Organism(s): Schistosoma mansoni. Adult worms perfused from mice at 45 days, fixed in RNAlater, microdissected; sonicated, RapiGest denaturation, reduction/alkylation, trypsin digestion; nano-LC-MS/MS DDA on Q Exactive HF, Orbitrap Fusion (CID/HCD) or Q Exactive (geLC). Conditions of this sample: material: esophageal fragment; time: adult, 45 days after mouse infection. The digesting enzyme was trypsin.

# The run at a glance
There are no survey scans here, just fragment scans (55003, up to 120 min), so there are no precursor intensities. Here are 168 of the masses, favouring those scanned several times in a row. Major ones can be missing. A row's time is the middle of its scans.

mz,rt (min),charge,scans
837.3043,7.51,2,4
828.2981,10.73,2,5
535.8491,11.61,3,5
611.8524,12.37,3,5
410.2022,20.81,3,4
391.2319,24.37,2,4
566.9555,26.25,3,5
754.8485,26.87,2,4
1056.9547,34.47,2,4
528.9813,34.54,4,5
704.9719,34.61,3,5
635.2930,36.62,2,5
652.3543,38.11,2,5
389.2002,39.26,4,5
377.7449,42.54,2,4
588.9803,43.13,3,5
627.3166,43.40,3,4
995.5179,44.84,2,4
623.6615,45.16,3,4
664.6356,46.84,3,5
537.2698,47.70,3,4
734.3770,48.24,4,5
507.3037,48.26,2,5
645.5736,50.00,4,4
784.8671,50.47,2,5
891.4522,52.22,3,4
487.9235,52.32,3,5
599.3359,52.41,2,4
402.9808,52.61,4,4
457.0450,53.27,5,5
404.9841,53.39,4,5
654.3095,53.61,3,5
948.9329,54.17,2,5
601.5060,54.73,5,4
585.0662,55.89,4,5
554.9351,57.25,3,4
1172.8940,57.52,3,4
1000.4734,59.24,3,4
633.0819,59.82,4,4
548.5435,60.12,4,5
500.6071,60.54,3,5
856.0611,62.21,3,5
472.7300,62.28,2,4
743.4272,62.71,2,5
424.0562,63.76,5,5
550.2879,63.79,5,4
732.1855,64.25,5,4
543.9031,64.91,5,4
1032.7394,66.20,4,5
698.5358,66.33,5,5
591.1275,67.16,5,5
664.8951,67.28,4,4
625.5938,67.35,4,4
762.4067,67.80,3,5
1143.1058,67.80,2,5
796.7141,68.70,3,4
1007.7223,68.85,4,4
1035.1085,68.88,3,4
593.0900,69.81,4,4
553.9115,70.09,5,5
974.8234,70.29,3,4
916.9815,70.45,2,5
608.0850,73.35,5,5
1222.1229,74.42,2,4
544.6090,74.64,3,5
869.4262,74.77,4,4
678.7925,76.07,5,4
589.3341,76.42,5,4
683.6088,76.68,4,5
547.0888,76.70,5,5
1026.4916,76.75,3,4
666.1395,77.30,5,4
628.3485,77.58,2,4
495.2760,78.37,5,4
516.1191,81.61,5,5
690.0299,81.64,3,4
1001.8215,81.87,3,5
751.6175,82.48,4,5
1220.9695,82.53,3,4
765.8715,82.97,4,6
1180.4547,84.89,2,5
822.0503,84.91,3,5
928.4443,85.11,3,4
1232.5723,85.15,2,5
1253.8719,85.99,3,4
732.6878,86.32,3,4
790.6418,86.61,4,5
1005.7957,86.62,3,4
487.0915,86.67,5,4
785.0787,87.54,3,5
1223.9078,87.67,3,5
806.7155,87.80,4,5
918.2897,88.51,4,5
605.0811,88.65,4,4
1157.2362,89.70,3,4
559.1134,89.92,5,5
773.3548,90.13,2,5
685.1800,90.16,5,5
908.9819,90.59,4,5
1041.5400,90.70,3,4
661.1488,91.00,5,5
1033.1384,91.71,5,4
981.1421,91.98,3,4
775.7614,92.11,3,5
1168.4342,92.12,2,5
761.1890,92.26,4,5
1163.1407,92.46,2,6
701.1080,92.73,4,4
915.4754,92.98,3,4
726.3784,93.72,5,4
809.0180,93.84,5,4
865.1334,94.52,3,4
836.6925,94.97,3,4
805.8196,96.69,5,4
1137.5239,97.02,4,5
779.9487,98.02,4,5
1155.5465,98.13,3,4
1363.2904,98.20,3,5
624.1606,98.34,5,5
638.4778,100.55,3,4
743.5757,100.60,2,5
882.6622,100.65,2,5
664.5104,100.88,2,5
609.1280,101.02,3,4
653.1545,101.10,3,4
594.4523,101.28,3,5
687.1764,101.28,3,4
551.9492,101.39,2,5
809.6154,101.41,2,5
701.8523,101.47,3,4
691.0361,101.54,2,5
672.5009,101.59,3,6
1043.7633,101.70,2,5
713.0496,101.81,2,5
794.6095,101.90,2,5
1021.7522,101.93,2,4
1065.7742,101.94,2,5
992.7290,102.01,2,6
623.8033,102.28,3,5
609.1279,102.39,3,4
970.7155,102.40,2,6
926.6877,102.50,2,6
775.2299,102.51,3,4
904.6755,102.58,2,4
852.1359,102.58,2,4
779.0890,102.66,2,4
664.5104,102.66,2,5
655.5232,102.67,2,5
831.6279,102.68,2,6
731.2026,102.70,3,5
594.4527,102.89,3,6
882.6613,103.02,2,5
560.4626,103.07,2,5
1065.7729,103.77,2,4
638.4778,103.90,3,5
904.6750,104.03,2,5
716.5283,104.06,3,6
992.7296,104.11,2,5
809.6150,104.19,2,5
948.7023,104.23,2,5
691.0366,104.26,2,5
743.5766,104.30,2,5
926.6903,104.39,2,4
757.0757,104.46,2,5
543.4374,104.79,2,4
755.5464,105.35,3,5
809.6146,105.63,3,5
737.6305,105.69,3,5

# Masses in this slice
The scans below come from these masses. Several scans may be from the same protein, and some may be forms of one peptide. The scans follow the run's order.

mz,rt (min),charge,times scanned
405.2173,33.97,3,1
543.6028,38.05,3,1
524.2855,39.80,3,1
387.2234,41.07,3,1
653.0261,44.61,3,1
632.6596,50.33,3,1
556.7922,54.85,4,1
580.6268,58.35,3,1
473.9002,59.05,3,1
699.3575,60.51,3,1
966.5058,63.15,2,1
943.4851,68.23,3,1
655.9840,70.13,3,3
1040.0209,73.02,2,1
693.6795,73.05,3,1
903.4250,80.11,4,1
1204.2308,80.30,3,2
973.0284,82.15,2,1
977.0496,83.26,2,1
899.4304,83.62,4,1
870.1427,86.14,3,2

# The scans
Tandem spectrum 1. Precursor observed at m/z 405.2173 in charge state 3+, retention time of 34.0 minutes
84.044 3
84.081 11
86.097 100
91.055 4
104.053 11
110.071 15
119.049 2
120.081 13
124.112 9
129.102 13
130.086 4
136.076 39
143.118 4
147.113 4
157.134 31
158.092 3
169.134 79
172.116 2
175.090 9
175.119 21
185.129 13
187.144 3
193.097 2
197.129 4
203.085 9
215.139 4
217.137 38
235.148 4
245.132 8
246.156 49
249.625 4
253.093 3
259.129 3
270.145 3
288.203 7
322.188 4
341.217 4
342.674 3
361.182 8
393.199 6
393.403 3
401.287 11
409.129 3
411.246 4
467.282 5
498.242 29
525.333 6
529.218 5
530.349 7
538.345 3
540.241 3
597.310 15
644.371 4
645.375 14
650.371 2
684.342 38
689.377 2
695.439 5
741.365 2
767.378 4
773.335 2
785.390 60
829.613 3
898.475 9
Peptide matches:
* LMALTSVHDAR - 0.99
From: Tyrosine--tRNA ligase (A0A3Q0KLH2)
Ion assignments:
84.044 3 none
84.081 11 none
86.097 100 imm. L/I
91.055 4 none
104.053 11 imm. M
110.071 15 imm. H
119.049 2 none
120.081 13 none
124.112 9 none
129.102 13 none
130.086 4 none
136.076 39 none
143.118 4 none
147.113 4 none
157.134 31 internal AL-CO
158.092 3 y1-NH3
169.134 79 none
172.116 2 none
175.090 9 internal MA-CO
175.119 21 y1
185.129 13 internal AL
187.144 3 internal LT-CO
193.097 2 none
197.129 4 internal LT-H2O
203.085 9 internal MA
215.139 4 internal LT
217.137 38 a2
235.148 4 none
245.132 8 b2
246.156 49 y2
249.625 4 y4++
253.093 3 internal HD
259.129 3 none
270.145 3 none
288.203 7 none
322.188 4 none
341.217 4 none
342.674 3 y6++
361.182 8 y3
393.199 6 y7++
393.403 3 none
401.287 11 none
409.129 3 none
411.246 4 b4-H2O
467.282 5 none
498.242 29 y4
525.333 6 none
529.218 5 none
530.349 7 none
538.345 3 none
540.241 3 none
597.310 15 y5
644.371 4 none
645.375 14 none
650.371 2 none
684.342 38 y6
689.377 2 none
695.439 5 none
741.365 2 none
767.378 4 y7-H2O
773.335 2 none
785.390 60 y7
829.613 3 none
898.475 9 y8

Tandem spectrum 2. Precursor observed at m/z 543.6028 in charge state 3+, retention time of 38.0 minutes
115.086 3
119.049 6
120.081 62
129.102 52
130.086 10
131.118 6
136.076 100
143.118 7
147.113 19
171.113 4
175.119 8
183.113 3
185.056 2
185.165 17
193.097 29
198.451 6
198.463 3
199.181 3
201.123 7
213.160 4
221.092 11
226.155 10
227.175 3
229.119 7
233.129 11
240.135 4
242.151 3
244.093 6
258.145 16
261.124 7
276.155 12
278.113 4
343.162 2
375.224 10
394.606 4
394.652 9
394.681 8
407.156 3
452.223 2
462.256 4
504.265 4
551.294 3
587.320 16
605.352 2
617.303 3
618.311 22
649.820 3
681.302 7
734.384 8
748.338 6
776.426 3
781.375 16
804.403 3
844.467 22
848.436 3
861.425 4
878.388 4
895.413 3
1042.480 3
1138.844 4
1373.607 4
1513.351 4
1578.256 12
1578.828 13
Peptide matches:
* TPKPYFNYNEVEK - 0.99
From: Tyrosine--tRNA ligase (A0A3Q0KLH2)
Ion assignments:
115.086 3 none
119.049 6 none
120.081 62 imm. F
129.102 52 y1-H2O
130.086 10 y1-NH3
131.118 6 none
136.076 100 imm. Y
143.118 7 none
147.113 19 y1
171.113 4 a2
175.119 8 none
183.113 3 none
185.056 2 none
185.165 17 none
193.097 29 none
198.451 6 none
198.463 3 none
199.181 3 none
201.123 7 internal EV-CO
213.160 4 none
221.092 11 none
226.155 10 internal PK
227.175 3 none
229.119 7 internal EV
233.129 11 internal PY-CO
240.135 4 none
242.151 3 none
244.093 6 internal NE
258.145 16 y2-H2O
261.124 7 internal PY
276.155 12 y2
278.113 4 internal NY
343.162 2 internal NEV
375.224 10 y3
394.606 4 none
394.652 9 none
394.681 8 none
407.156 3 internal YNE
452.223 2 none
462.256 4 none
504.265 4 y4
551.294 3 none
587.320 16 b5
605.352 2 none
617.303 3 none
618.311 22 y5
649.820 3 none
681.302 7 none
734.384 8 b6
748.338 6 none
776.426 3 none
781.375 16 y6
804.403 3 none
844.467 22 none
848.436 3 b7
861.425 4 none
878.388 4 y7-NH3
895.413 3 y7
1042.480 3 y8
1138.844 4 none
1373.607 4 none
1513.351 4 none
1578.256 12 none
1578.828 13 none

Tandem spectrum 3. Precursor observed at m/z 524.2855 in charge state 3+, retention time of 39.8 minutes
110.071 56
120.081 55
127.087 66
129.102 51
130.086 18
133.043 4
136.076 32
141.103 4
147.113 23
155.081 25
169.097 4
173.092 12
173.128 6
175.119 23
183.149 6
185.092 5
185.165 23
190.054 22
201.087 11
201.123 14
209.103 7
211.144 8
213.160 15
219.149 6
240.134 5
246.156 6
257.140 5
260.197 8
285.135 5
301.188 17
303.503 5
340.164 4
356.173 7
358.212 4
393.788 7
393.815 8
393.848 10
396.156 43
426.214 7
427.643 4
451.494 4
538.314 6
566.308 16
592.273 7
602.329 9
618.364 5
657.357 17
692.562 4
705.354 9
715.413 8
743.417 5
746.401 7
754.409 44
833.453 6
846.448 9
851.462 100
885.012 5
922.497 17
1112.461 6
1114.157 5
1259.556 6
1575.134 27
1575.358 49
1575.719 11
Peptide matches:
* GPPLFHAPPPNGEIK - 0.99
From: Dolichyl-diphosphooligosaccharide-proteinglycos yl transferase-related (G4VH66)
Ion assignments:
110.071 56 imm. H
120.081 55 imm. F
127.087 66 a2
129.102 51 y1-H2O
130.086 18 y1-NH3
133.043 4 none
136.076 32 none
141.103 4 internal AP-CO
147.113 23 y1
155.081 25 b2
169.097 4 internal AP
173.092 12 none
173.128 6 none
175.119 23 none
183.149 6 internal PL-CO
185.092 5 none
185.165 23 none
190.054 22 none
201.087 11 none
201.123 14 none
209.103 7 internal HA
211.144 8 internal PL
213.160 15 none
219.149 6 none
240.134 5 none
246.156 6 none
257.140 5 internal FH-CO
260.197 8 y2
285.135 5 internal FH
301.188 17 none
303.503 5 none
340.164 4 none
356.173 7 internal FHA
358.212 4 internal PLF
393.788 7 none
393.815 8 none
393.848 10 none
396.156 43 none
426.214 7 none
427.643 4 none
451.494 4 none
538.314 6 none
566.308 16 internal PLFHA
592.273 7 internal PPPNGE
602.329 9 none
618.364 5 none
657.357 17 y6
692.562 4 none
705.354 9 none
715.413 8 none
743.417 5 none
746.401 7 none
754.409 44 y7
833.453 6 y8-H2O
846.448 9 none
851.462 100 y8
885.012 5 none
922.497 17 y9
1112.461 6 none
1114.157 5 none
1259.556 6 none
1575.134 27 none
1575.358 49 none
1575.719 11 none

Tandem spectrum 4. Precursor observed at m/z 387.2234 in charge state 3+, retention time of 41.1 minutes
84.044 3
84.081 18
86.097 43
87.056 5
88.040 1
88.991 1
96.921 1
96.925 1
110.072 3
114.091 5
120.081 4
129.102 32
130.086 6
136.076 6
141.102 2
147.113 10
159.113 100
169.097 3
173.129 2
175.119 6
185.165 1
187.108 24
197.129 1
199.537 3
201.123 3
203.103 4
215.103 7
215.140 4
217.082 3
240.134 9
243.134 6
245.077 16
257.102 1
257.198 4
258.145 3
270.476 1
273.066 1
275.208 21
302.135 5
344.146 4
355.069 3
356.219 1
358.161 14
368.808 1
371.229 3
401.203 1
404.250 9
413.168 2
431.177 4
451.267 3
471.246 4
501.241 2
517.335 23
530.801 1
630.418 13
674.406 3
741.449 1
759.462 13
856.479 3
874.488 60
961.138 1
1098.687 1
Peptide matches:
* VSVDEILEKK - 0.99
From: Dolichyl-diphosphooligosaccharide-proteinglycos yl transferase-related (G4VH66)
Ion assignments:
84.044 3 imm. E-H2O
84.081 18 imm. K-NH3
86.097 43 imm. L/I
87.056 5 none
88.040 1 imm. D
88.991 1 none
96.921 1 none
96.925 1 none
110.072 3 none
114.091 5 none
120.081 4 none
129.102 32 y1-H2O
130.086 6 y1-NH3
136.076 6 none
141.102 2 none
147.113 10 y1
159.113 100 a2
169.097 3 b2-H2O
173.129 2 none
175.119 6 none
185.165 1 none
187.108 24 b2
197.129 1 none
199.537 3 none
201.123 3 none
203.103 4 none
215.103 7 internal VD
215.140 4 internal EI-CO
217.082 3 internal DE-CO
240.134 9 internal EK-H2O
243.134 6 internal EI
245.077 16 internal DE
257.102 1 none
257.198 4 y2-H2O
258.145 3 internal EK
270.476 1 none
273.066 1 none
275.208 21 y2
302.135 5 internal SVD
344.146 4 internal VDE
355.069 3 none
356.219 1 internal EIL
358.161 14 internal DEI
368.808 1 none
371.229 3 y6-H2O++
401.203 1 b4
404.250 9 y3
413.168 2 none
431.177 4 internal SVDE
451.267 3 none
471.246 4 internal DEIL
501.241 2 none
517.335 23 y4
530.801 1 y9++
630.418 13 y5
674.406 3 none
741.449 1 y6-H2O
759.462 13 y6
856.479 3 y7-H2O
874.488 60 y7
961.138 1 none
1098.687 1 none

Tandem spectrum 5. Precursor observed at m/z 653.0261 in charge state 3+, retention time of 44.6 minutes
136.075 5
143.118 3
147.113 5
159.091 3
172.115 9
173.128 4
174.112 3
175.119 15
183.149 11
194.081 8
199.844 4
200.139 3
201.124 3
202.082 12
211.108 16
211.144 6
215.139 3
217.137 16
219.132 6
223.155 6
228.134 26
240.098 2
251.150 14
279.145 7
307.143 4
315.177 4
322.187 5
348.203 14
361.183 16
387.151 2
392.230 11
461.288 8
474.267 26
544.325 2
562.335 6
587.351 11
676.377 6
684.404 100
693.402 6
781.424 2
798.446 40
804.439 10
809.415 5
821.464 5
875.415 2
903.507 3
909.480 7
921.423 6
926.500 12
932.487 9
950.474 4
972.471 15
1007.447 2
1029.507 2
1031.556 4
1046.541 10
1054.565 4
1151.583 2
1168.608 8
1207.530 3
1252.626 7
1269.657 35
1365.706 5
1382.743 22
Peptide matches:
* VQPIHLTNQQNPILGER - 0.99
From: Tyrosine--tRNA ligase (A0A3Q0KLH2)
Ion assignments:
136.075 5 none
143.118 3 none
147.113 5 none
159.091 3 none
172.115 9 none
173.128 4 none
174.112 3 none
175.119 15 y1
183.149 11 internal PI-CO
194.081 8 none
199.844 4 none
200.139 3 a2
201.124 3 none
202.082 12 none
211.108 16 b2-NH3
211.144 6 internal PI
215.139 3 internal LT
217.137 16 none
219.132 6 none
223.155 6 internal IH-CO
228.134 26 b2
240.098 2 none
251.150 14 internal IH
279.145 7 none
307.143 4 none
315.177 4 none
322.187 5 none
348.203 14 internal PIH
361.183 16 y3
387.151 2 none
392.230 11 none
461.288 8 internal PIHL
474.267 26 y4
544.325 2 none
562.335 6 internal PIHLT
587.351 11 y5
676.377 6 internal PIHLTN
684.404 100 y6
693.402 6 none
781.424 2 y7-NH3
798.446 40 y7
804.439 10 none
809.415 5 none
821.464 5 none
875.415 2 none
903.507 3 b8
909.480 7 y8-NH3
921.423 6 none
926.500 12 y8
932.487 9 none
950.474 4 none
972.471 15 none
1007.447 2 none
1029.507 2 none
1031.556 4 b9
1046.541 10 none
1054.565 4 y9
1151.583 2 y10-NH3
1168.608 8 y10
1207.530 3 none
1252.626 7 y11-NH3
1269.657 35 y11
1365.706 5 y12-NH3
1382.743 22 y12

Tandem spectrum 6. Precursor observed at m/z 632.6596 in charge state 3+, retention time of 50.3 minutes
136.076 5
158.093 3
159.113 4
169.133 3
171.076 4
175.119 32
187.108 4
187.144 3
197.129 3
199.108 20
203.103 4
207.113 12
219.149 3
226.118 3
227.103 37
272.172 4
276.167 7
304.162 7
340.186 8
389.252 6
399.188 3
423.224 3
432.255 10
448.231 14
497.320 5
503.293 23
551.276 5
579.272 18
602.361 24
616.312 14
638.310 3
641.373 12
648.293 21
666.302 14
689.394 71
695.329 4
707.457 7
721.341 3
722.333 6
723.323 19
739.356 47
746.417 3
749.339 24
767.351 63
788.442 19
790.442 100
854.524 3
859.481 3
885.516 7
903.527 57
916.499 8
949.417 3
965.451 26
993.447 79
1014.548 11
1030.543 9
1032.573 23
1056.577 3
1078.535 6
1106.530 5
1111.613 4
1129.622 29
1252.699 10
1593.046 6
Peptide matches:
* RSFGMSTPELTSVNLTR - 0.99
From: Peptidase_M16 domain-containing protein (A0A5K4FD16)
Ion assignments:
136.076 5 none
158.093 3 y1-NH3
159.113 4 internal SV-CO
169.133 3 none
171.076 4 none
175.119 32 y1
187.108 4 internal SV
187.144 3 none
197.129 3 none
199.108 20 internal TP
203.103 4 none
207.113 12 none
219.149 3 none
226.118 3 none
227.103 37 internal PE
272.172 4 none
276.167 7 y2
304.162 7 none
340.186 8 internal PEL
389.252 6 y3
399.188 3 none
423.224 3 none
432.255 10 none
448.231 14 b4
497.320 5 none
503.293 23 y4
551.276 5 a5
579.272 18 b5
602.361 24 y5
616.312 14 none
638.310 3 a6
641.373 12 none
648.293 21 b6-H2O
666.302 14 b6
689.394 71 y6
695.329 4 none
707.457 7 none
721.341 3 none
722.333 6 none
723.323 19 none
739.356 47 a7
746.417 3 none
749.339 24 b7-H2O
767.351 63 b7
788.442 19 none
790.442 100 y7
854.524 3 none
859.481 3 none
885.516 7 y8-H2O
903.527 57 y8
916.499 8 none
949.417 3 none
965.451 26 a9
993.447 79 b9
1014.548 11 none
1030.543 9 none
1032.573 23 y9
1056.577 3 none
1078.535 6 a10
1106.530 5 b10
1111.613 4 y10-H2O
1129.622 29 y10
1252.699 10 none
1593.046 6 none
Looks chimeric with: SFNGAFGVNVPR (2+), giving y2 272.172, y6 641.373, y7 788.442, y8 859.481, y9 916.499, y10 1030.543

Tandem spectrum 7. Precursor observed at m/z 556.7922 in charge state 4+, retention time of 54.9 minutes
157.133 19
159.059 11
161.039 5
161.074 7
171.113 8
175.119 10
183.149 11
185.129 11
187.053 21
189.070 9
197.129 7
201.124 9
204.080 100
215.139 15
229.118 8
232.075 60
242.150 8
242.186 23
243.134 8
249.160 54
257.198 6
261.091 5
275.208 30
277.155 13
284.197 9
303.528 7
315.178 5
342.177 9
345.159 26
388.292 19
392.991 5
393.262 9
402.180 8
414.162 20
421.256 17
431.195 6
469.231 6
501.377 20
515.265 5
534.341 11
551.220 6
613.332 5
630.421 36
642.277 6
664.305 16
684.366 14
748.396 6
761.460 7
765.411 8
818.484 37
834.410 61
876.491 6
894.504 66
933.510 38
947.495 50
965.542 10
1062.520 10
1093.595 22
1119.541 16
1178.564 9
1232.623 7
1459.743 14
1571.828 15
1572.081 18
Peptide matches:
* C[Carbamidomethyl]ALGIIHPNSDIDGMEILKK - 0.99
From: Peptidase_M16 domain-containing protein (A0A5K4FD16)
Ion assignments:
157.133 19 none
159.059 11 none
161.039 5 none
161.074 7 none
171.113 8 none
175.119 10 none
183.149 11 none
185.129 11 none
187.053 21 none
189.070 9 none
197.129 7 none
201.124 9 none
204.080 100 a2
215.139 15 none
229.118 8 none
232.075 60 b2
242.150 8 internal ALG
242.186 23 none
243.134 8 none
249.160 54 none
257.198 6 y2-H2O
261.091 5 none
275.208 30 y2
277.155 13 none
284.197 9 internal LGI
303.528 7 none
315.178 5 none
342.177 9 none
345.159 26 b3
388.292 19 y3
392.991 5 none
393.262 9 none
402.180 8 b4
414.162 20 internal PNSD
421.256 17 internal GIIH
431.195 6 internal GMEI
469.231 6 none
501.377 20 y4
515.265 5 b5
534.341 11 none
551.220 6 none
613.332 5 none
630.421 36 y5
642.277 6 internal PNSDID
664.305 16 none
684.366 14 none
748.396 6 none
761.460 7 y6
765.411 8 b7
818.484 37 y7
834.410 61 none
876.491 6 none
894.504 66 none
933.510 38 y8
947.495 50 none
965.542 10 none
1062.520 10 none
1093.595 22 none
1119.541 16 none
1178.564 9 b11
1232.623 7 none
1459.743 14 y13
1571.828 15 none
1572.081 18 none

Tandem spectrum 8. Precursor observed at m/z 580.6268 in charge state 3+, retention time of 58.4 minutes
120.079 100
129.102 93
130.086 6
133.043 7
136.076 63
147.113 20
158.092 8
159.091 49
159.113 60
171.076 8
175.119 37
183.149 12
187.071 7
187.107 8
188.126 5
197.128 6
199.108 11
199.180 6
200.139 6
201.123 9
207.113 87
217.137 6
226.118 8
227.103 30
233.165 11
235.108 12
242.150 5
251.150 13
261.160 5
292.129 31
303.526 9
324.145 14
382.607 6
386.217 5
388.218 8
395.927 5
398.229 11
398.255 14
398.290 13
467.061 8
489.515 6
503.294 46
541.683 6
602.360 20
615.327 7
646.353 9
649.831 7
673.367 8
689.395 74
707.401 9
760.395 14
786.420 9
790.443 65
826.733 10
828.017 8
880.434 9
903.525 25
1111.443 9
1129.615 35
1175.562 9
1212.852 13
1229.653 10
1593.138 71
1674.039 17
Relative to scan 6, this peptide measures about 156.10 Da lighter. The peaks in common include scan 6's y1, y4, y5, y6, y7, y8 and y10. Moved by the same mass: that scan's b4 to 292.129 (b3 here).
Peptide matches:
* SFGMSTPELTSVNLTR - 0.99
From: Peptidase_M16 domain-containing protein (A0A5K4FD16)
Ion assignments:
120.079 100 imm. F
129.102 93 none
130.086 6 none
133.043 7 none
136.076 63 none
147.113 20 none
158.092 8 y1-NH3
159.091 49 none
159.113 60 internal SV-CO
171.076 8 none
175.119 37 y1
183.149 12 none
187.071 7 none
187.107 8 internal SV
188.126 5 none
197.128 6 none
199.108 11 internal TP
199.180 6 none
200.139 6 none
201.123 9 none
207.113 87 a2
217.137 6 none
226.118 8 none
227.103 30 internal PE
233.165 11 none
235.108 12 b2
242.150 5 none
251.150 13 none
261.160 5 none
292.129 31 b3
303.526 9 none
324.145 14 none
382.607 6 none
386.217 5 none
388.218 8 none
395.927 5 none
398.229 11 none
398.255 14 none
398.290 13 none
467.061 8 none
489.515 6 none
503.294 46 y4
541.683 6 none
602.360 20 y5
615.327 7 none
646.353 9 none
649.831 7 none
673.367 8 none
689.395 74 y6
707.401 9 none
760.395 14 none
786.420 9 none
790.443 65 y7
826.733 10 none
828.017 8 none
880.434 9 none
903.525 25 y8
1111.443 9 none
1129.615 35 y10
1175.562 9 none
1212.852 13 none
1229.653 10 none
1593.138 71 none
1674.039 17 none

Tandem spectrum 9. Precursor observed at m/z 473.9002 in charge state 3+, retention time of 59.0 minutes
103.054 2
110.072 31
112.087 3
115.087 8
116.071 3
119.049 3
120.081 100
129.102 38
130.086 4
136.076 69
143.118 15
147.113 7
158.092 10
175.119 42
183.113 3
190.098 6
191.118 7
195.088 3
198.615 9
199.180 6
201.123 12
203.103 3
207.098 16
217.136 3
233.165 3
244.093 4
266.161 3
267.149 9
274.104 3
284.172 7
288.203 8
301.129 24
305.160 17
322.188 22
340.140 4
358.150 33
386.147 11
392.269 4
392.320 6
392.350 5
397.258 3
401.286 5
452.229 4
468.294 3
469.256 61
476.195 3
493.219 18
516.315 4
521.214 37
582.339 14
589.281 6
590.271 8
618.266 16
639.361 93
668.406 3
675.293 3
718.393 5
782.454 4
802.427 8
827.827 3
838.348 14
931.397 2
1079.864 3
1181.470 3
Peptide matches:
* YHGYPYGLFFR - 0.99
From: Dolichyl-diphosphooligosaccharide-proteinglycos yl transferase-related (G4VH66)
Ion assignments:
103.054 2 none
110.072 31 imm. H
112.087 3 imm. R-NH3
115.087 8 none
116.071 3 none
119.049 3 none
120.081 100 imm. F
129.102 38 none
130.086 4 none
136.076 69 imm. Y
143.118 15 none
147.113 7 none
158.092 10 y1-NH3
175.119 42 y1
183.113 3 none
190.098 6 none
191.118 7 none
195.088 3 internal HG
198.615 9 none
199.180 6 none
201.123 12 none
203.103 3 none
207.098 16 none
217.136 3 none
233.165 3 none
244.093 4 none
266.161 3 none
267.149 9 none
274.104 3 none
284.172 7 none
288.203 8 none
301.129 24 b2
305.160 17 y2-NH3
322.188 22 y2
340.140 4 b3-H2O
358.150 33 b3
386.147 11 none
392.269 4 none
392.320 6 none
392.350 5 none
397.258 3 none
401.286 5 none
452.229 4 y3-NH3
468.294 3 none
469.256 61 y3
476.195 3 none
493.219 18 a4
516.315 4 none
521.214 37 b4
582.339 14 y4
589.281 6 none
590.271 8 a5
618.266 16 b5
639.361 93 y5
668.406 3 none
675.293 3 none
718.393 5 none
782.454 4 none
802.427 8 y6
827.827 3 none
838.348 14 b7
931.397 2 none
1079.864 3 none
1181.470 3 none

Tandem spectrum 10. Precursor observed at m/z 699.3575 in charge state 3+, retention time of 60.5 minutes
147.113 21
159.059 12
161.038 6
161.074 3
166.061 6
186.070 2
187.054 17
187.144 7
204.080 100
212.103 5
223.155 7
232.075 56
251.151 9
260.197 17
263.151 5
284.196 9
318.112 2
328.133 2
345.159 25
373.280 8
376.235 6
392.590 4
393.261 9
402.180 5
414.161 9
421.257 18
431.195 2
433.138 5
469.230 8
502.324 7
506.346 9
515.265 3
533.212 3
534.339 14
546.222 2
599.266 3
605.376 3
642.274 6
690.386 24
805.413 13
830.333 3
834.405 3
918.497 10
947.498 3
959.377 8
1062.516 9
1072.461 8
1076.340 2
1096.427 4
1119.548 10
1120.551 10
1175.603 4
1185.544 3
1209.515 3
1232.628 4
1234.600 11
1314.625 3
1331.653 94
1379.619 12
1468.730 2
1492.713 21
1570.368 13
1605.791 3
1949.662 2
Relative to scan 7, this peptide measures about 128.09 Da lighter. Shared peaks include scan 7's b2, b3, b4 and b5. Shifted by that mass: that scan's y2 to 147.113 (y1 here), y3 to 260.197 (y2 here), y4 to 373.280 (y3 here), y5 to 502.324 (y4 here), y7 to 690.386 (y6 here).
Peptide matches:
* C[Carbamidomethyl]ALGIIHPNSDIDGMEILK - 0.99
From: Peptidase_M16 domain-containing protein (A0A5K4FD16)
Ion assignments:
147.113 21 y1
159.059 12 none
161.038 6 none
161.074 3 none
166.061 6 none
186.070 2 none
187.054 17 none
187.144 7 y3++
204.080 100 a2
212.103 5 internal PN
223.155 7 internal IH-CO
232.075 56 b2
251.151 9 internal IH
260.197 17 y2
263.151 5 none
284.196 9 internal LGI
318.112 2 internal GME
328.133 2 none
345.159 25 b3
373.280 8 y3
376.235 6 none
392.590 4 none
393.261 9 none
402.180 5 b4
414.161 9 internal PNSD
421.257 18 internal GIIH
431.195 2 internal GMEI
433.138 5 internal DGME
469.230 8 none
502.324 7 y4
506.346 9 none
515.265 3 b5
533.212 3 none
534.339 14 none
546.222 2 none
599.266 3 none
605.376 3 none
642.274 6 internal PNSDID
690.386 24 y6
805.413 13 y7
830.333 3 none
834.405 3 none
918.497 10 y8
947.498 3 none
959.377 8 none
1062.516 9 none
1072.461 8 none
1076.340 2 none
1096.427 4 none
1119.548 10 none
1120.551 10 y10
1175.603 4 none
1185.544 3 none
1209.515 3 none
1232.628 4 none
1234.600 11 y11
1314.625 3 y12-NH3
1331.653 94 y12
1379.619 12 none
1468.730 2 none
1492.713 21 none
1570.368 13 none
1605.791 3 none
1949.662 2 none

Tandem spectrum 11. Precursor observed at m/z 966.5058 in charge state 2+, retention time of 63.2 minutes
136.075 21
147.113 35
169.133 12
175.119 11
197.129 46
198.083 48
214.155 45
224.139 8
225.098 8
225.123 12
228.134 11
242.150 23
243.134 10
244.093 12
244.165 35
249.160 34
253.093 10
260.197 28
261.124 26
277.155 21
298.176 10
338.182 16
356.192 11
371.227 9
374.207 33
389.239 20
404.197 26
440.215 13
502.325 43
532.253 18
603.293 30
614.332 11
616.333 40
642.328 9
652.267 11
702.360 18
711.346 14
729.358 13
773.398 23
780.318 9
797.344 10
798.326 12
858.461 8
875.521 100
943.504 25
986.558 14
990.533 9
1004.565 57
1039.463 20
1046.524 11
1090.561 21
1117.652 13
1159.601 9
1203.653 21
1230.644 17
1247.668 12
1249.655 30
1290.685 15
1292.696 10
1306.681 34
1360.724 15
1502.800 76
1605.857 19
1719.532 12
Peptide matches:
* LYIDHSLFGIAVAGAC[Carbamidomethyl]PK - 0.99
From: Peptidase_M16 domain-containing protein (A0A5K4FD16)
Ion assignments:
136.075 21 imm. Y
147.113 35 y1
169.133 12 none
175.119 11 none
197.129 46 none
198.083 48 none
214.155 45 none
224.139 8 none
225.098 8 none
225.123 12 none
228.134 11 internal VAG
242.150 23 internal GIA
243.134 10 none
244.093 12 none
244.165 35 y2
249.160 34 a2
253.093 10 none
260.197 28 none
261.124 26 none
277.155 21 b2
298.176 10 none
338.182 16 internal HSL
356.192 11 none
371.227 9 none
374.207 33 none
389.239 20 none
404.197 26 y3
440.215 13 none
502.325 43 none
532.253 18 y5
603.293 30 y6
614.332 11 a5
616.333 40 none
642.328 9 b5
652.267 11 none
702.360 18 y7
711.346 14 b6-H2O
729.358 13 b6
773.398 23 y8
780.318 9 none
797.344 10 none
798.326 12 none
858.461 8 none
875.521 100 none
943.504 25 y10
986.558 14 none
990.533 9 none
1004.565 57 none
1039.463 20 none
1046.524 11 b9
1090.561 21 y11
1117.652 13 none
1159.601 9 b10
1203.653 21 y12
1230.644 17 b11
1247.668 12 none
1249.655 30 none
1290.685 15 y13
1292.696 10 none
1306.681 34 none
1360.724 15 none
1502.800 76 none
1605.857 19 none
1719.532 12 none

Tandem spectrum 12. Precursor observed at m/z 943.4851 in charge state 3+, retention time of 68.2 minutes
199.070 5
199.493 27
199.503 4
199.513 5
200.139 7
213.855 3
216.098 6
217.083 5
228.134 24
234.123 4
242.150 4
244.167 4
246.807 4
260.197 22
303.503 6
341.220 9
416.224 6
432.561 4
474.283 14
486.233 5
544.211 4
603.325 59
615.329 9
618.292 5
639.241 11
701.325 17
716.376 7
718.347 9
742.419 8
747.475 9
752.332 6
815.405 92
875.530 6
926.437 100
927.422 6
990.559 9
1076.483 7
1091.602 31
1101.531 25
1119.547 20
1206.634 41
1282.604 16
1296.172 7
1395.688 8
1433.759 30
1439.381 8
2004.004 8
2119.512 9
Peptide matches:
* KMNQLTTSQSYINLDTDQFNLLLK - 0.90
From: Dolichyl-diphosphooligosaccharide-proteinglycos yl transferase-related (G4VH66)
Ion assignments:
199.070 5 none
199.493 27 none
199.503 4 none
199.513 5 none
200.139 7 none
213.855 3 none
216.098 6 none
217.083 5 none
228.134 24 none
234.123 4 none
242.150 4 none
244.167 4 none
246.807 4 none
260.197 22 y2
303.503 6 none
341.220 9 internal INL
416.224 6 none
432.561 4 none
474.283 14 none
486.233 5 none
544.211 4 none
603.325 59 none
615.329 9 b5
618.292 5 none
639.241 11 none
701.325 17 none
716.376 7 b6
718.347 9 none
742.419 8 none
747.475 9 y6
752.332 6 none
815.405 92 none
875.530 6 y7
926.437 100 none
927.422 6 none
990.559 9 y8
1076.483 7 none
1091.602 31 y9
1101.531 25 b10-H2O
1119.547 20 b10
1206.634 41 y10
1282.604 16 b11
1296.172 7 none
1395.688 8 b12
1433.759 30 y12
1439.381 8 none
2004.004 8 none
2119.512 9 none

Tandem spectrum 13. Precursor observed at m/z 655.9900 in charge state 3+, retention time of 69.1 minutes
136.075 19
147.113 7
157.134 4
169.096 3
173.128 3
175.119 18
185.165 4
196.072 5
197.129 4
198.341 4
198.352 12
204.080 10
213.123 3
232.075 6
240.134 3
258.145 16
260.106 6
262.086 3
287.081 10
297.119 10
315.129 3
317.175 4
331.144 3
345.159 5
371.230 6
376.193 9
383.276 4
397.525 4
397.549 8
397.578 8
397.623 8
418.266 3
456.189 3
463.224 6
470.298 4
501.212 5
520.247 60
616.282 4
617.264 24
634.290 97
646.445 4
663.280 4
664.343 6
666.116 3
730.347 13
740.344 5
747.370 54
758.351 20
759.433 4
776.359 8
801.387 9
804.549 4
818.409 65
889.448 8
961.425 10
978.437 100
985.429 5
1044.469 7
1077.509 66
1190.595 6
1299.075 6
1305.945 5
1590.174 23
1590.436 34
Peptide matches:
* GSC[Carbamidomethyl]TISGLIVC[Carbamidomethyl]ALNGSSNR - 0.99
From: Peptidase_M16 domain-containing protein (A0A5K4FD16)
Ion assignments:
136.075 19 none
147.113 7 none
157.134 4 none
169.096 3 none
173.128 3 none
175.119 18 y1
185.165 4 none
196.072 5 none
197.129 4 none
198.341 4 none
198.352 12 none
204.080 10 internal C[Carbamidomethyl]A-CO
213.123 3 none
232.075 6 internal C[Carbamidomethyl]A
240.134 3 internal ISG-H2O
258.145 16 internal ISG
260.106 6 internal VC[Carbamidomethyl]
262.086 3 internal C[Carbamidomethyl]T
287.081 10 b3-H2O
297.119 10 none
315.129 3 none
317.175 4 none
331.144 3 internal VC[Carbamidomethyl]A
345.159 5 internal C[Carbamidomethyl]AL
371.230 6 internal ISGL
376.193 9 y3
383.276 4 none
397.525 4 none
397.549 8 none
397.578 8 none
397.623 8 none
418.266 3 none
456.189 3 none
463.224 6 y4
470.298 4 none
501.212 5 b5-H2O
520.247 60 y5
616.282 4 y6-H2O
617.264 24 y6-NH3
634.290 97 y6
646.445 4 none
663.280 4 b7
664.343 6 none
666.116 3 none
730.347 13 y7-NH3
740.344 5 none
747.370 54 y7
758.351 20 b8-H2O
759.433 4 none
776.359 8 b8
801.387 9 y8-NH3
804.549 4 none
818.409 65 y8
889.448 8 b9
961.425 10 none
978.437 100 y9
985.429 5 none
1044.469 7 none
1077.509 66 y10
1190.595 6 y11
1299.075 6 none
1305.945 5 none
1590.174 23 none
1590.436 34 none

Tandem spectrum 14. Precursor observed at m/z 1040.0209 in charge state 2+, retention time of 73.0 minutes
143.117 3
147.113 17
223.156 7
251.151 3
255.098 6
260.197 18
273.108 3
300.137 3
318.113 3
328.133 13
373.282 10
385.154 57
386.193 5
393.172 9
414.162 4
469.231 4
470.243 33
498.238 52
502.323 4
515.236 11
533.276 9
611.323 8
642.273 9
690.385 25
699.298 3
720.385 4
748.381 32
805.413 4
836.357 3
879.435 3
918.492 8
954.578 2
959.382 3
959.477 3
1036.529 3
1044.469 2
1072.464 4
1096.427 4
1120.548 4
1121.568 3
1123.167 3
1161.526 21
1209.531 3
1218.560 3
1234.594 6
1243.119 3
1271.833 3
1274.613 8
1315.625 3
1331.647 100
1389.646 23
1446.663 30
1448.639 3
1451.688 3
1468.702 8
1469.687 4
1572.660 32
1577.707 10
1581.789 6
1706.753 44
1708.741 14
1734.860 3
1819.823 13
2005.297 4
Against scan 10, this peptide measures about 17.02 Da lighter. Recurring here: scan 10's y3, y4, y6, y7, y8, y10, y11 and y12. Shifted by that mass: that scan's b3 to 328.133, b4 to 385.154, b5 to 498.238.
Peptide matches:
* C[Pyro-carbamidomethyl]ALGIIHPNSDIDGMEILK - 0.70
From: Peptidase_M16 domain-containing protein (A0A5K4FD16), if the peptide is right
Ion assignments:
143.117 3 none
147.113 17 y1
223.156 7 internal IH-CO
251.151 3 internal IH
255.098 6 none
260.197 18 y2
273.108 3 none
300.137 3 a3
318.113 3 internal GME
328.133 13 b3
373.282 10 y3
385.154 57 b4
386.193 5 none
393.172 9 none
414.162 4 internal PNSD
469.231 4 none
470.243 33 a5
498.238 52 b5
502.323 4 y4
515.236 11 none
533.276 9 none
611.323 8 b6
642.273 9 internal PNSDID
690.385 25 y6
699.298 3 none
720.385 4 a7
748.381 32 b7
805.413 4 y7
836.357 3 none
879.435 3 none
918.492 8 y8
954.578 2 none
959.382 3 none
959.477 3 b9
1036.529 3 none
1044.469 2 none
1072.464 4 none
1096.427 4 none
1120.548 4 y10
1121.568 3 none
1123.167 3 none
1161.526 21 b11
1209.531 3 none
1218.560 3 none
1234.594 6 y11
1243.119 3 none
1271.833 3 none
1274.613 8 b12
1315.625 3 none
1331.647 100 y12
1389.646 23 b13
1446.663 30 b14
1448.639 3 none
1451.688 3 y13-NH3
1468.702 8 y13
1469.687 4 none
1572.660 32 none
1577.707 10 b15
1581.789 6 y14
1706.753 44 b16
1708.741 14 none
1734.860 3 y16-NH3
1819.823 13 b17
2005.297 4 none

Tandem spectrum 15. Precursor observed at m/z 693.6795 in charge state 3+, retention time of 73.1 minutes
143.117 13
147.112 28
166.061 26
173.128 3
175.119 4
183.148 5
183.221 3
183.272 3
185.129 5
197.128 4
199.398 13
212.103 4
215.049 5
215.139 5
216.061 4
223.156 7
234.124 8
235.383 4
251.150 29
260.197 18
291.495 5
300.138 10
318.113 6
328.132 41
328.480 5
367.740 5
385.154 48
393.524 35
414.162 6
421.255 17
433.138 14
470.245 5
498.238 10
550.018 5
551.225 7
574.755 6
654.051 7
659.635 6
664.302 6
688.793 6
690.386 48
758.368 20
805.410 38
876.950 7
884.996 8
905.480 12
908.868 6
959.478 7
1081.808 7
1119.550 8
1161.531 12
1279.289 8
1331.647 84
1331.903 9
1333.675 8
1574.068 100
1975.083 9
Compared with scan 10, this peptide measures about 17.03 Da lighter. The peaks in common include that scan's y1, y2, y6, y7 and y12. Shifted by that mass: that scan's b2 to 215.049, b3 to 328.132, b4 to 385.154, b5 to 498.238.
Peptide matches:
* C[Pyro-carbamidomethyl]ALGIIHPNSDIDGMEILK - 0.75
From: Peptidase_M16 domain-containing protein (A0A5K4FD16), if the peptide is right
Ion assignments:
143.117 13 none
147.112 28 y1
166.061 26 none
173.128 3 none
175.119 4 none
183.148 5 none
183.221 3 none
183.272 3 none
185.129 5 internal AL
197.128 4 none
199.398 13 none
212.103 4 internal PN
215.049 5 b2
215.139 5 none
216.061 4 none
223.156 7 internal IH-CO
234.124 8 none
235.383 4 none
251.150 29 internal IH
260.197 18 y2
291.495 5 none
300.138 10 a3
318.113 6 internal GME
328.132 41 b3
328.480 5 none
367.740 5 none
385.154 48 b4
393.524 35 none
414.162 6 internal PNSD
421.255 17 internal GIIH
433.138 14 internal DGME
470.245 5 a5
498.238 10 b5
550.018 5 none
551.225 7 none
574.755 6 none
654.051 7 none
659.635 6 none
664.302 6 none
688.793 6 none
690.386 48 y6
758.368 20 none
805.410 38 y7
876.950 7 none
884.996 8 none
905.480 12 none
908.868 6 none
959.478 7 b9
1081.808 7 none
1119.550 8 none
1161.531 12 b11
1279.289 8 none
1331.647 84 y12
1331.903 9 none
1333.675 8 none
1574.068 100 none
1975.083 9 none

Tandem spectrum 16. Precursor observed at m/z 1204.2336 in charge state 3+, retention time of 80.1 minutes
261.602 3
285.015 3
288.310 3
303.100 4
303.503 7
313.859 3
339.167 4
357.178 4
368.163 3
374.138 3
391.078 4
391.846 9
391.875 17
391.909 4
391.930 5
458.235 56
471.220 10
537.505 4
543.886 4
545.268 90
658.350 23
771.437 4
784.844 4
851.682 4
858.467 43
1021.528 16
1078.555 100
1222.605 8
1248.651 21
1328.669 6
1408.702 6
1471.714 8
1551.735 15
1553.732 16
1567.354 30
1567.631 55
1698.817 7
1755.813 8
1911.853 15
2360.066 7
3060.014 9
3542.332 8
Peptide matches:
* NLNELGM[Oxidation]ELLHEAAFGTSDSGC[Carbamidomethyl]GLGYSLISPADR - 0.85
From: Peptidase_M16 domain-containing protein (A0A5K4FD16)
Ion assignments:
261.602 3 none
285.015 3 none
288.310 3 none
303.100 4 none
303.503 7 none
313.859 3 none
339.167 4 internal LNE-H2O
357.178 4 internal LNE
368.163 3 none
374.138 3 none
391.078 4 none
391.846 9 none
391.875 17 none
391.909 4 none
391.930 5 none
458.235 56 y4
471.220 10 b4
537.505 4 none
543.886 4 none
545.268 90 y5
658.350 23 y6
771.437 4 y7
784.844 4 none
851.682 4 none
858.467 43 y8
1021.528 16 y9
1078.555 100 y10
1222.605 8 none
1248.651 21 y12
1328.669 6 none
1408.702 6 y13
1471.714 8 none
1551.735 15 b14
1553.732 16 none
1567.354 30 none
1567.631 55 none
1698.817 7 b15
1755.813 8 none
1911.853 15 none
2360.066 7 none
3060.014 9 none
3542.332 8 none

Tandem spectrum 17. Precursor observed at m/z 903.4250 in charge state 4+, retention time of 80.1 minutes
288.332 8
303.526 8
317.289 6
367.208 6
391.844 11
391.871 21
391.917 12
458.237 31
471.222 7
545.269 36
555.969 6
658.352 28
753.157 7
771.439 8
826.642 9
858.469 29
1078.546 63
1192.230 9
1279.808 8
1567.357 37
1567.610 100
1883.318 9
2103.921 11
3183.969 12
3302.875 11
The same neutral mass as scan 16, at another charge and at about the same time. Shared peaks include scan 16's b4, y4, y5, y6, y7, y8 and y10.
Peptide matches:
* NLNELGM[Oxidation]ELLHEAAFGTSDSGC[Carbamidomethyl]GLGYSLISPADR - 0.60
From: Peptidase_M16 domain-containing protein (A0A5K4FD16), if the peptide is right
Ion assignments:
288.332 8 none
303.526 8 none
317.289 6 none
367.208 6 none
391.844 11 none
391.871 21 none
391.917 12 none
458.237 31 y4
471.222 7 b4
545.269 36 y5
555.969 6 none
658.352 28 y6
753.157 7 none
771.439 8 y7
826.642 9 none
858.469 29 y8
1078.546 63 y10
1192.230 9 none
1279.808 8 none
1567.357 37 none
1567.610 100 none
1883.318 9 none
2103.921 11 none
3183.969 12 none
3302.875 11 none

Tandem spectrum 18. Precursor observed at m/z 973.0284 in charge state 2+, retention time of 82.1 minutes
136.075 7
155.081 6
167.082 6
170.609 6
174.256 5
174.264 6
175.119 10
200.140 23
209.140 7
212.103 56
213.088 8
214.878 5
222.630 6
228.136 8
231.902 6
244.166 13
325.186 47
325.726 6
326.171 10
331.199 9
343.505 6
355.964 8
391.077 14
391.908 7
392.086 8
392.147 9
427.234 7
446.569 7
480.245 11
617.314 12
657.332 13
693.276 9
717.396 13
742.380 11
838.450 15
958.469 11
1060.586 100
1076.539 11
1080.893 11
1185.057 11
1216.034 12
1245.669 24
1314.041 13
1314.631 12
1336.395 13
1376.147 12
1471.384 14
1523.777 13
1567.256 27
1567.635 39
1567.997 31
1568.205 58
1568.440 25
Peptide matches:
* NIPNLFGQPFVC[Carbamidomethyl]LLSPK as its M+1 isotope - 0.80
From: Protein SCAI (A0A3Q0KKZ4), if the peptide is right
Ion assignments:
136.075 7 none
155.081 6 none
167.082 6 none
170.609 6 none
174.256 5 none
174.264 6 none
175.119 10 none
200.140 23 a2
209.140 7 none
212.103 56 none
213.088 8 none
214.878 5 none
222.630 6 none
228.136 8 b2
231.902 6 none
244.166 13 y2
325.186 47 b3
325.726 6 none
326.171 10 none
331.199 9 y3
343.505 6 none
355.964 8 none
391.077 14 none
391.908 7 none
392.086 8 none
392.147 9 none
427.234 7 none
446.569 7 none
480.245 11 none
617.314 12 internal PFVC[Carbamidomethyl]L
657.332 13 internal PNLFGQ
693.276 9 none
717.396 13 y6
742.380 11 none
838.450 15 none
958.469 11 none
1060.586 100 y9
1076.539 11 none
1080.893 11 none
1185.057 11 none
1216.034 12 none
1245.669 24 y11
1314.041 13 none
1314.631 12 none
1336.395 13 none
1376.147 12 none
1471.384 14 none
1523.777 13 none
1567.256 27 none
1567.635 39 none
1567.997 31 none
1568.205 58 none
1568.440 25 none

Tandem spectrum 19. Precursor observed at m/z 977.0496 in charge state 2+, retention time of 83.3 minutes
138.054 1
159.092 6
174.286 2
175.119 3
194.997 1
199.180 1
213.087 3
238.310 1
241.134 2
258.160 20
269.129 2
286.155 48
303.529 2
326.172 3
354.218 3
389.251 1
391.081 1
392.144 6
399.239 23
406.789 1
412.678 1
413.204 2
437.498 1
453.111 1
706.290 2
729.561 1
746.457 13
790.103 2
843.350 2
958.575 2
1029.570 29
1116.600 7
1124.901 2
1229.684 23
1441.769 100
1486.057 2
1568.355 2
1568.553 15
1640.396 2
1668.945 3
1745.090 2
Peptide matches:
* WVLIPDLSPGEPFIITR - 0.99
From: Tyrosine--tRNA ligase (A0A3Q0KLH2)
Ion assignments:
138.054 1 none
159.092 6 imm. W
174.286 2 none
175.119 3 y1
194.997 1 none
199.180 1 none
213.087 3 internal PD
238.310 1 none
241.134 2 none
258.160 20 a2
269.129 2 none
286.155 48 b2
303.529 2 none
326.172 3 internal IPD
354.218 3 none
389.251 1 y3
391.081 1 none
392.144 6 none
399.239 23 b3
406.789 1 none
412.678 1 none
413.204 2 internal PDLS
437.498 1 none
453.111 1 none
706.290 2 none
729.561 1 none
746.457 13 y6
790.103 2 none
843.350 2 none
958.575 2 none
1029.570 29 y9
1116.600 7 y10
1124.901 2 none
1229.684 23 y11
1441.769 100 y13
1486.057 2 none
1568.355 2 none
1568.553 15 none
1640.396 2 none
1668.945 3 none
1745.090 2 none

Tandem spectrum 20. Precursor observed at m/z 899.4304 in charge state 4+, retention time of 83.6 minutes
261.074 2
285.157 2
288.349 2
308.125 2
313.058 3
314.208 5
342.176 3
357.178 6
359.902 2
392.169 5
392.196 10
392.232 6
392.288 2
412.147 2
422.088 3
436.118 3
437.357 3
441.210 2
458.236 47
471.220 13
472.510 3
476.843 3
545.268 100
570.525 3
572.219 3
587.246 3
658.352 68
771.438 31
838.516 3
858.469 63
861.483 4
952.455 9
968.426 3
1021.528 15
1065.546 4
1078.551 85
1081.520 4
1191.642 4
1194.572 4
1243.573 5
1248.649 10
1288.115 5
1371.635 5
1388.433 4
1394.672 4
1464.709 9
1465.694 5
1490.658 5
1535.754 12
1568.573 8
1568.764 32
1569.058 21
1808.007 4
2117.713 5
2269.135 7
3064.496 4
Compared with scan 16, this peptide measures about 15.99 Da lighter. Shared peaks include that scan's y4, y5, y6, y7, y8, y9, y10 and y12. Moved by the same mass: scan 16's b14 to 1535.754.
Peptide matches:
* NLNELGMELLHEAAFGTSDSGC[Carbamidomethyl]GLGYSLISPADR - 0.90
From: Peptidase_M16 domain-containing protein (A0A5K4FD16)
Ion assignments:
261.074 2 none
285.157 2 none
288.349 2 none
308.125 2 internal GYS
313.058 3 none
314.208 5 internal SLI
342.176 3 b3
357.178 6 internal LNE
359.902 2 none
392.169 5 none
392.196 10 none
392.232 6 none
392.288 2 none
412.147 2 none
422.088 3 none
436.118 3 none
437.357 3 none
441.210 2 y4-NH3
458.236 47 y4
471.220 13 b4
472.510 3 none
476.843 3 none
545.268 100 y5
570.525 3 none
572.219 3 none
587.246 3 none
658.352 68 y6
771.438 31 y7
838.516 3 none
858.469 63 y8
861.483 4 none
952.455 9 none
968.426 3 none
1021.528 15 y9
1065.546 4 none
1078.551 85 y10
1081.520 4 none
1191.642 4 y11
1194.572 4 none
1243.573 5 none
1248.649 10 y12
1288.115 5 none
1371.635 5 none
1388.433 4 none
1394.672 4 none
1464.709 9 b13
1465.694 5 y14
1490.658 5 none
1535.754 12 b14
1568.573 8 none
1568.764 32 none
1569.058 21 none
1808.007 4 none
2117.713 5 none
2269.135 7 none
3064.496 4 none

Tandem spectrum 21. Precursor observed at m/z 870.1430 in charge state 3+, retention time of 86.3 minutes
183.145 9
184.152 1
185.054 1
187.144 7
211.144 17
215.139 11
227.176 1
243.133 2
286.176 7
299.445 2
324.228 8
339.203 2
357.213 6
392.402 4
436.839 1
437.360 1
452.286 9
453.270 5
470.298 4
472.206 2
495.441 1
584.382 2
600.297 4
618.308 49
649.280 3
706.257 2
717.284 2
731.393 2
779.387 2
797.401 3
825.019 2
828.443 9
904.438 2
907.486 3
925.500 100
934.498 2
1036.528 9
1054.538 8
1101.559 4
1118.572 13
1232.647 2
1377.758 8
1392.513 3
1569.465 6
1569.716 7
Peptide matches:
* TLAALIEENYLPLIEPPLPGSTEK - 0.90
From: Tyrosine--tRNA ligase (A0A3Q0KLH2)
Ion assignments:
183.145 9 none
184.152 1 none
185.054 1 none
187.144 7 a2
211.144 17 internal LP
215.139 11 b2
227.176 1 internal LI
243.133 2 internal IE
286.176 7 b3
299.445 2 none
324.228 8 internal LPL
339.203 2 b4-H2O
357.213 6 b4
392.402 4 none
436.839 1 none
437.360 1 none
452.286 9 b5-H2O
453.270 5 internal PLIE
470.298 4 b5
472.206 2 internal PGSTE
495.441 1 none
584.382 2 none
600.297 4 y6-H2O
618.308 49 y6
649.280 3 none
706.257 2 none
717.284 2 none
731.393 2 y7
779.387 2 none
797.401 3 none
825.019 2 none
828.443 9 y8
904.438 2 none
907.486 3 y9-H2O
925.500 100 y9
934.498 2 none
1036.528 9 y10-H2O
1054.538 8 y10
1101.559 4 none
1118.572 13 b10
1232.647 2 none
1377.758 8 y13
1392.513 3 none
1569.465 6 none
1569.716 7 none

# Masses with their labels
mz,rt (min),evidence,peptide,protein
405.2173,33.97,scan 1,LMALTSVHDAR,Tyrosine--tRNA ligase (A0A3Q0KLH2)
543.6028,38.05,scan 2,TPKPYFNYNEVEK,Tyrosine--tRNA ligase (A0A3Q0KLH2)
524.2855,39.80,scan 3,GPPLFHAPPPNGEIK,Dolichyl-diphosphooligosaccharide-proteinglycos yl transferase-related (G4VH66)
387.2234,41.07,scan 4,VSVDEILEKK,Dolichyl-diphosphooligosaccharide-proteinglycos yl transferase-related (G4VH66)
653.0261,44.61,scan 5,VQPIHLTNQQNPILGER,Tyrosine--tRNA ligase (A0A3Q0KLH2)
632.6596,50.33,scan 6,RSFGMSTPELTSVNLTR,Peptidase_M16 domain-containing protein (A0A5K4FD16)
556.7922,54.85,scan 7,C[Carbamidomethyl]ALGIIHPNSDIDGMEILKK,Peptidase_M16 domain-containing protein (A0A5K4FD16)
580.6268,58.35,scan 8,SFGMSTPELTSVNLTR,Peptidase_M16 domain-containing protein (A0A5K4FD16)
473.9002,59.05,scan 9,YHGYPYGLFFR,Dolichyl-diphosphooligosaccharide-proteinglycos yl transferase-related (G4VH66)
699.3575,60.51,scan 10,C[Carbamidomethyl]ALGIIHPNSDIDGMEILK,Peptidase_M16 domain-containing protein (A0A5K4FD16)
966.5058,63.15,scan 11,LYIDHSLFGIAVAGAC[Carbamidomethyl]PK,Peptidase_M16 domain-containing protein (A0A5K4FD16)
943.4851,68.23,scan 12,KMNQLTTSQSYINLDTDQFNLLLK,Dolichyl-diphosphooligosaccharide-proteinglycos yl transferase-related (G4VH66)
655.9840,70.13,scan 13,GSC[Carbamidomethyl]TISGLIVC[Carbamidomethyl]ALNGSSNR,Peptidase_M16 domain-containing protein (A0A5K4FD16)
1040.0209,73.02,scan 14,C[Pyro-carbamidomethyl]ALGIIHPNSDIDGMEILK (uncertain),"Peptidase_M16 domain-containing protein (A0A5K4FD16), if the peptide is right"
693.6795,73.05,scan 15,C[Pyro-carbamidomethyl]ALGIIHPNSDIDGMEILK (uncertain),"Peptidase_M16 domain-containing protein (A0A5K4FD16), if the peptide is right"
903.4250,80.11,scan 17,NLNELGM[Oxidation]ELLHEAAFGTSDSGC[Carbamidomethyl]GLGYSLISPADR (uncertain),"Peptidase_M16 domain-containing protein (A0A5K4FD16), if the peptide is right"
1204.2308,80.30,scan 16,NLNELGM[Oxidation]ELLHEAAFGTSDSGC[Carbamidomethyl]GLGYSLISPADR,Peptidase_M16 domain-containing protein (A0A5K4FD16)
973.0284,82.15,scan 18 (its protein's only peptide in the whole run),NIPNLFGQPFVC[Carbamidomethyl]LLSPK as its M+1 isotope (uncertain),"Protein SCAI (A0A3Q0KKZ4), if the peptide is right (rests on one peptide)"
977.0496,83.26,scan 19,WVLIPDLSPGEPFIITR,Tyrosine--tRNA ligase (A0A3Q0KLH2)
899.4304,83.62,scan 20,NLNELGMELLHEAAFGTSDSGC[Carbamidomethyl]GLGYSLISPADR,Peptidase_M16 domain-containing protein (A0A5K4FD16)
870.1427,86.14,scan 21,TLAALIEENYLPLIEPPLPGSTEK,Tyrosine--tRNA ligase (A0A3Q0KLH2)

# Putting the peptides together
- Scans 1, 2, 5, 19 and 21: 5 peptides of Tyrosine--tRNA ligase (A0A3Q0KLH2). These scans cover residues 133-143, 282-294, 649-672, 703-719 and 962-978 of its 1056 residues.
- Scans 3, 4, 9 and 12: 4 peptides of Dolichyl-diphosphooligosaccharide-proteinglycos yl transferase-related (G4VH66). These scans cover residues 30-39, 42-65, 240-254 and 324-334 of its 334 residues.
- Scans 6, 7, 8, 10, 11, 13, 16 and 20: 7 peptides of Peptidase_M16 domain-containing protein (A0A5K4FD16). These scans cover residues 82-98, 167-200, 222-241, 287-305 and 336-353 of its 465 residues. Scans 14, 15 and 17 may belong here too.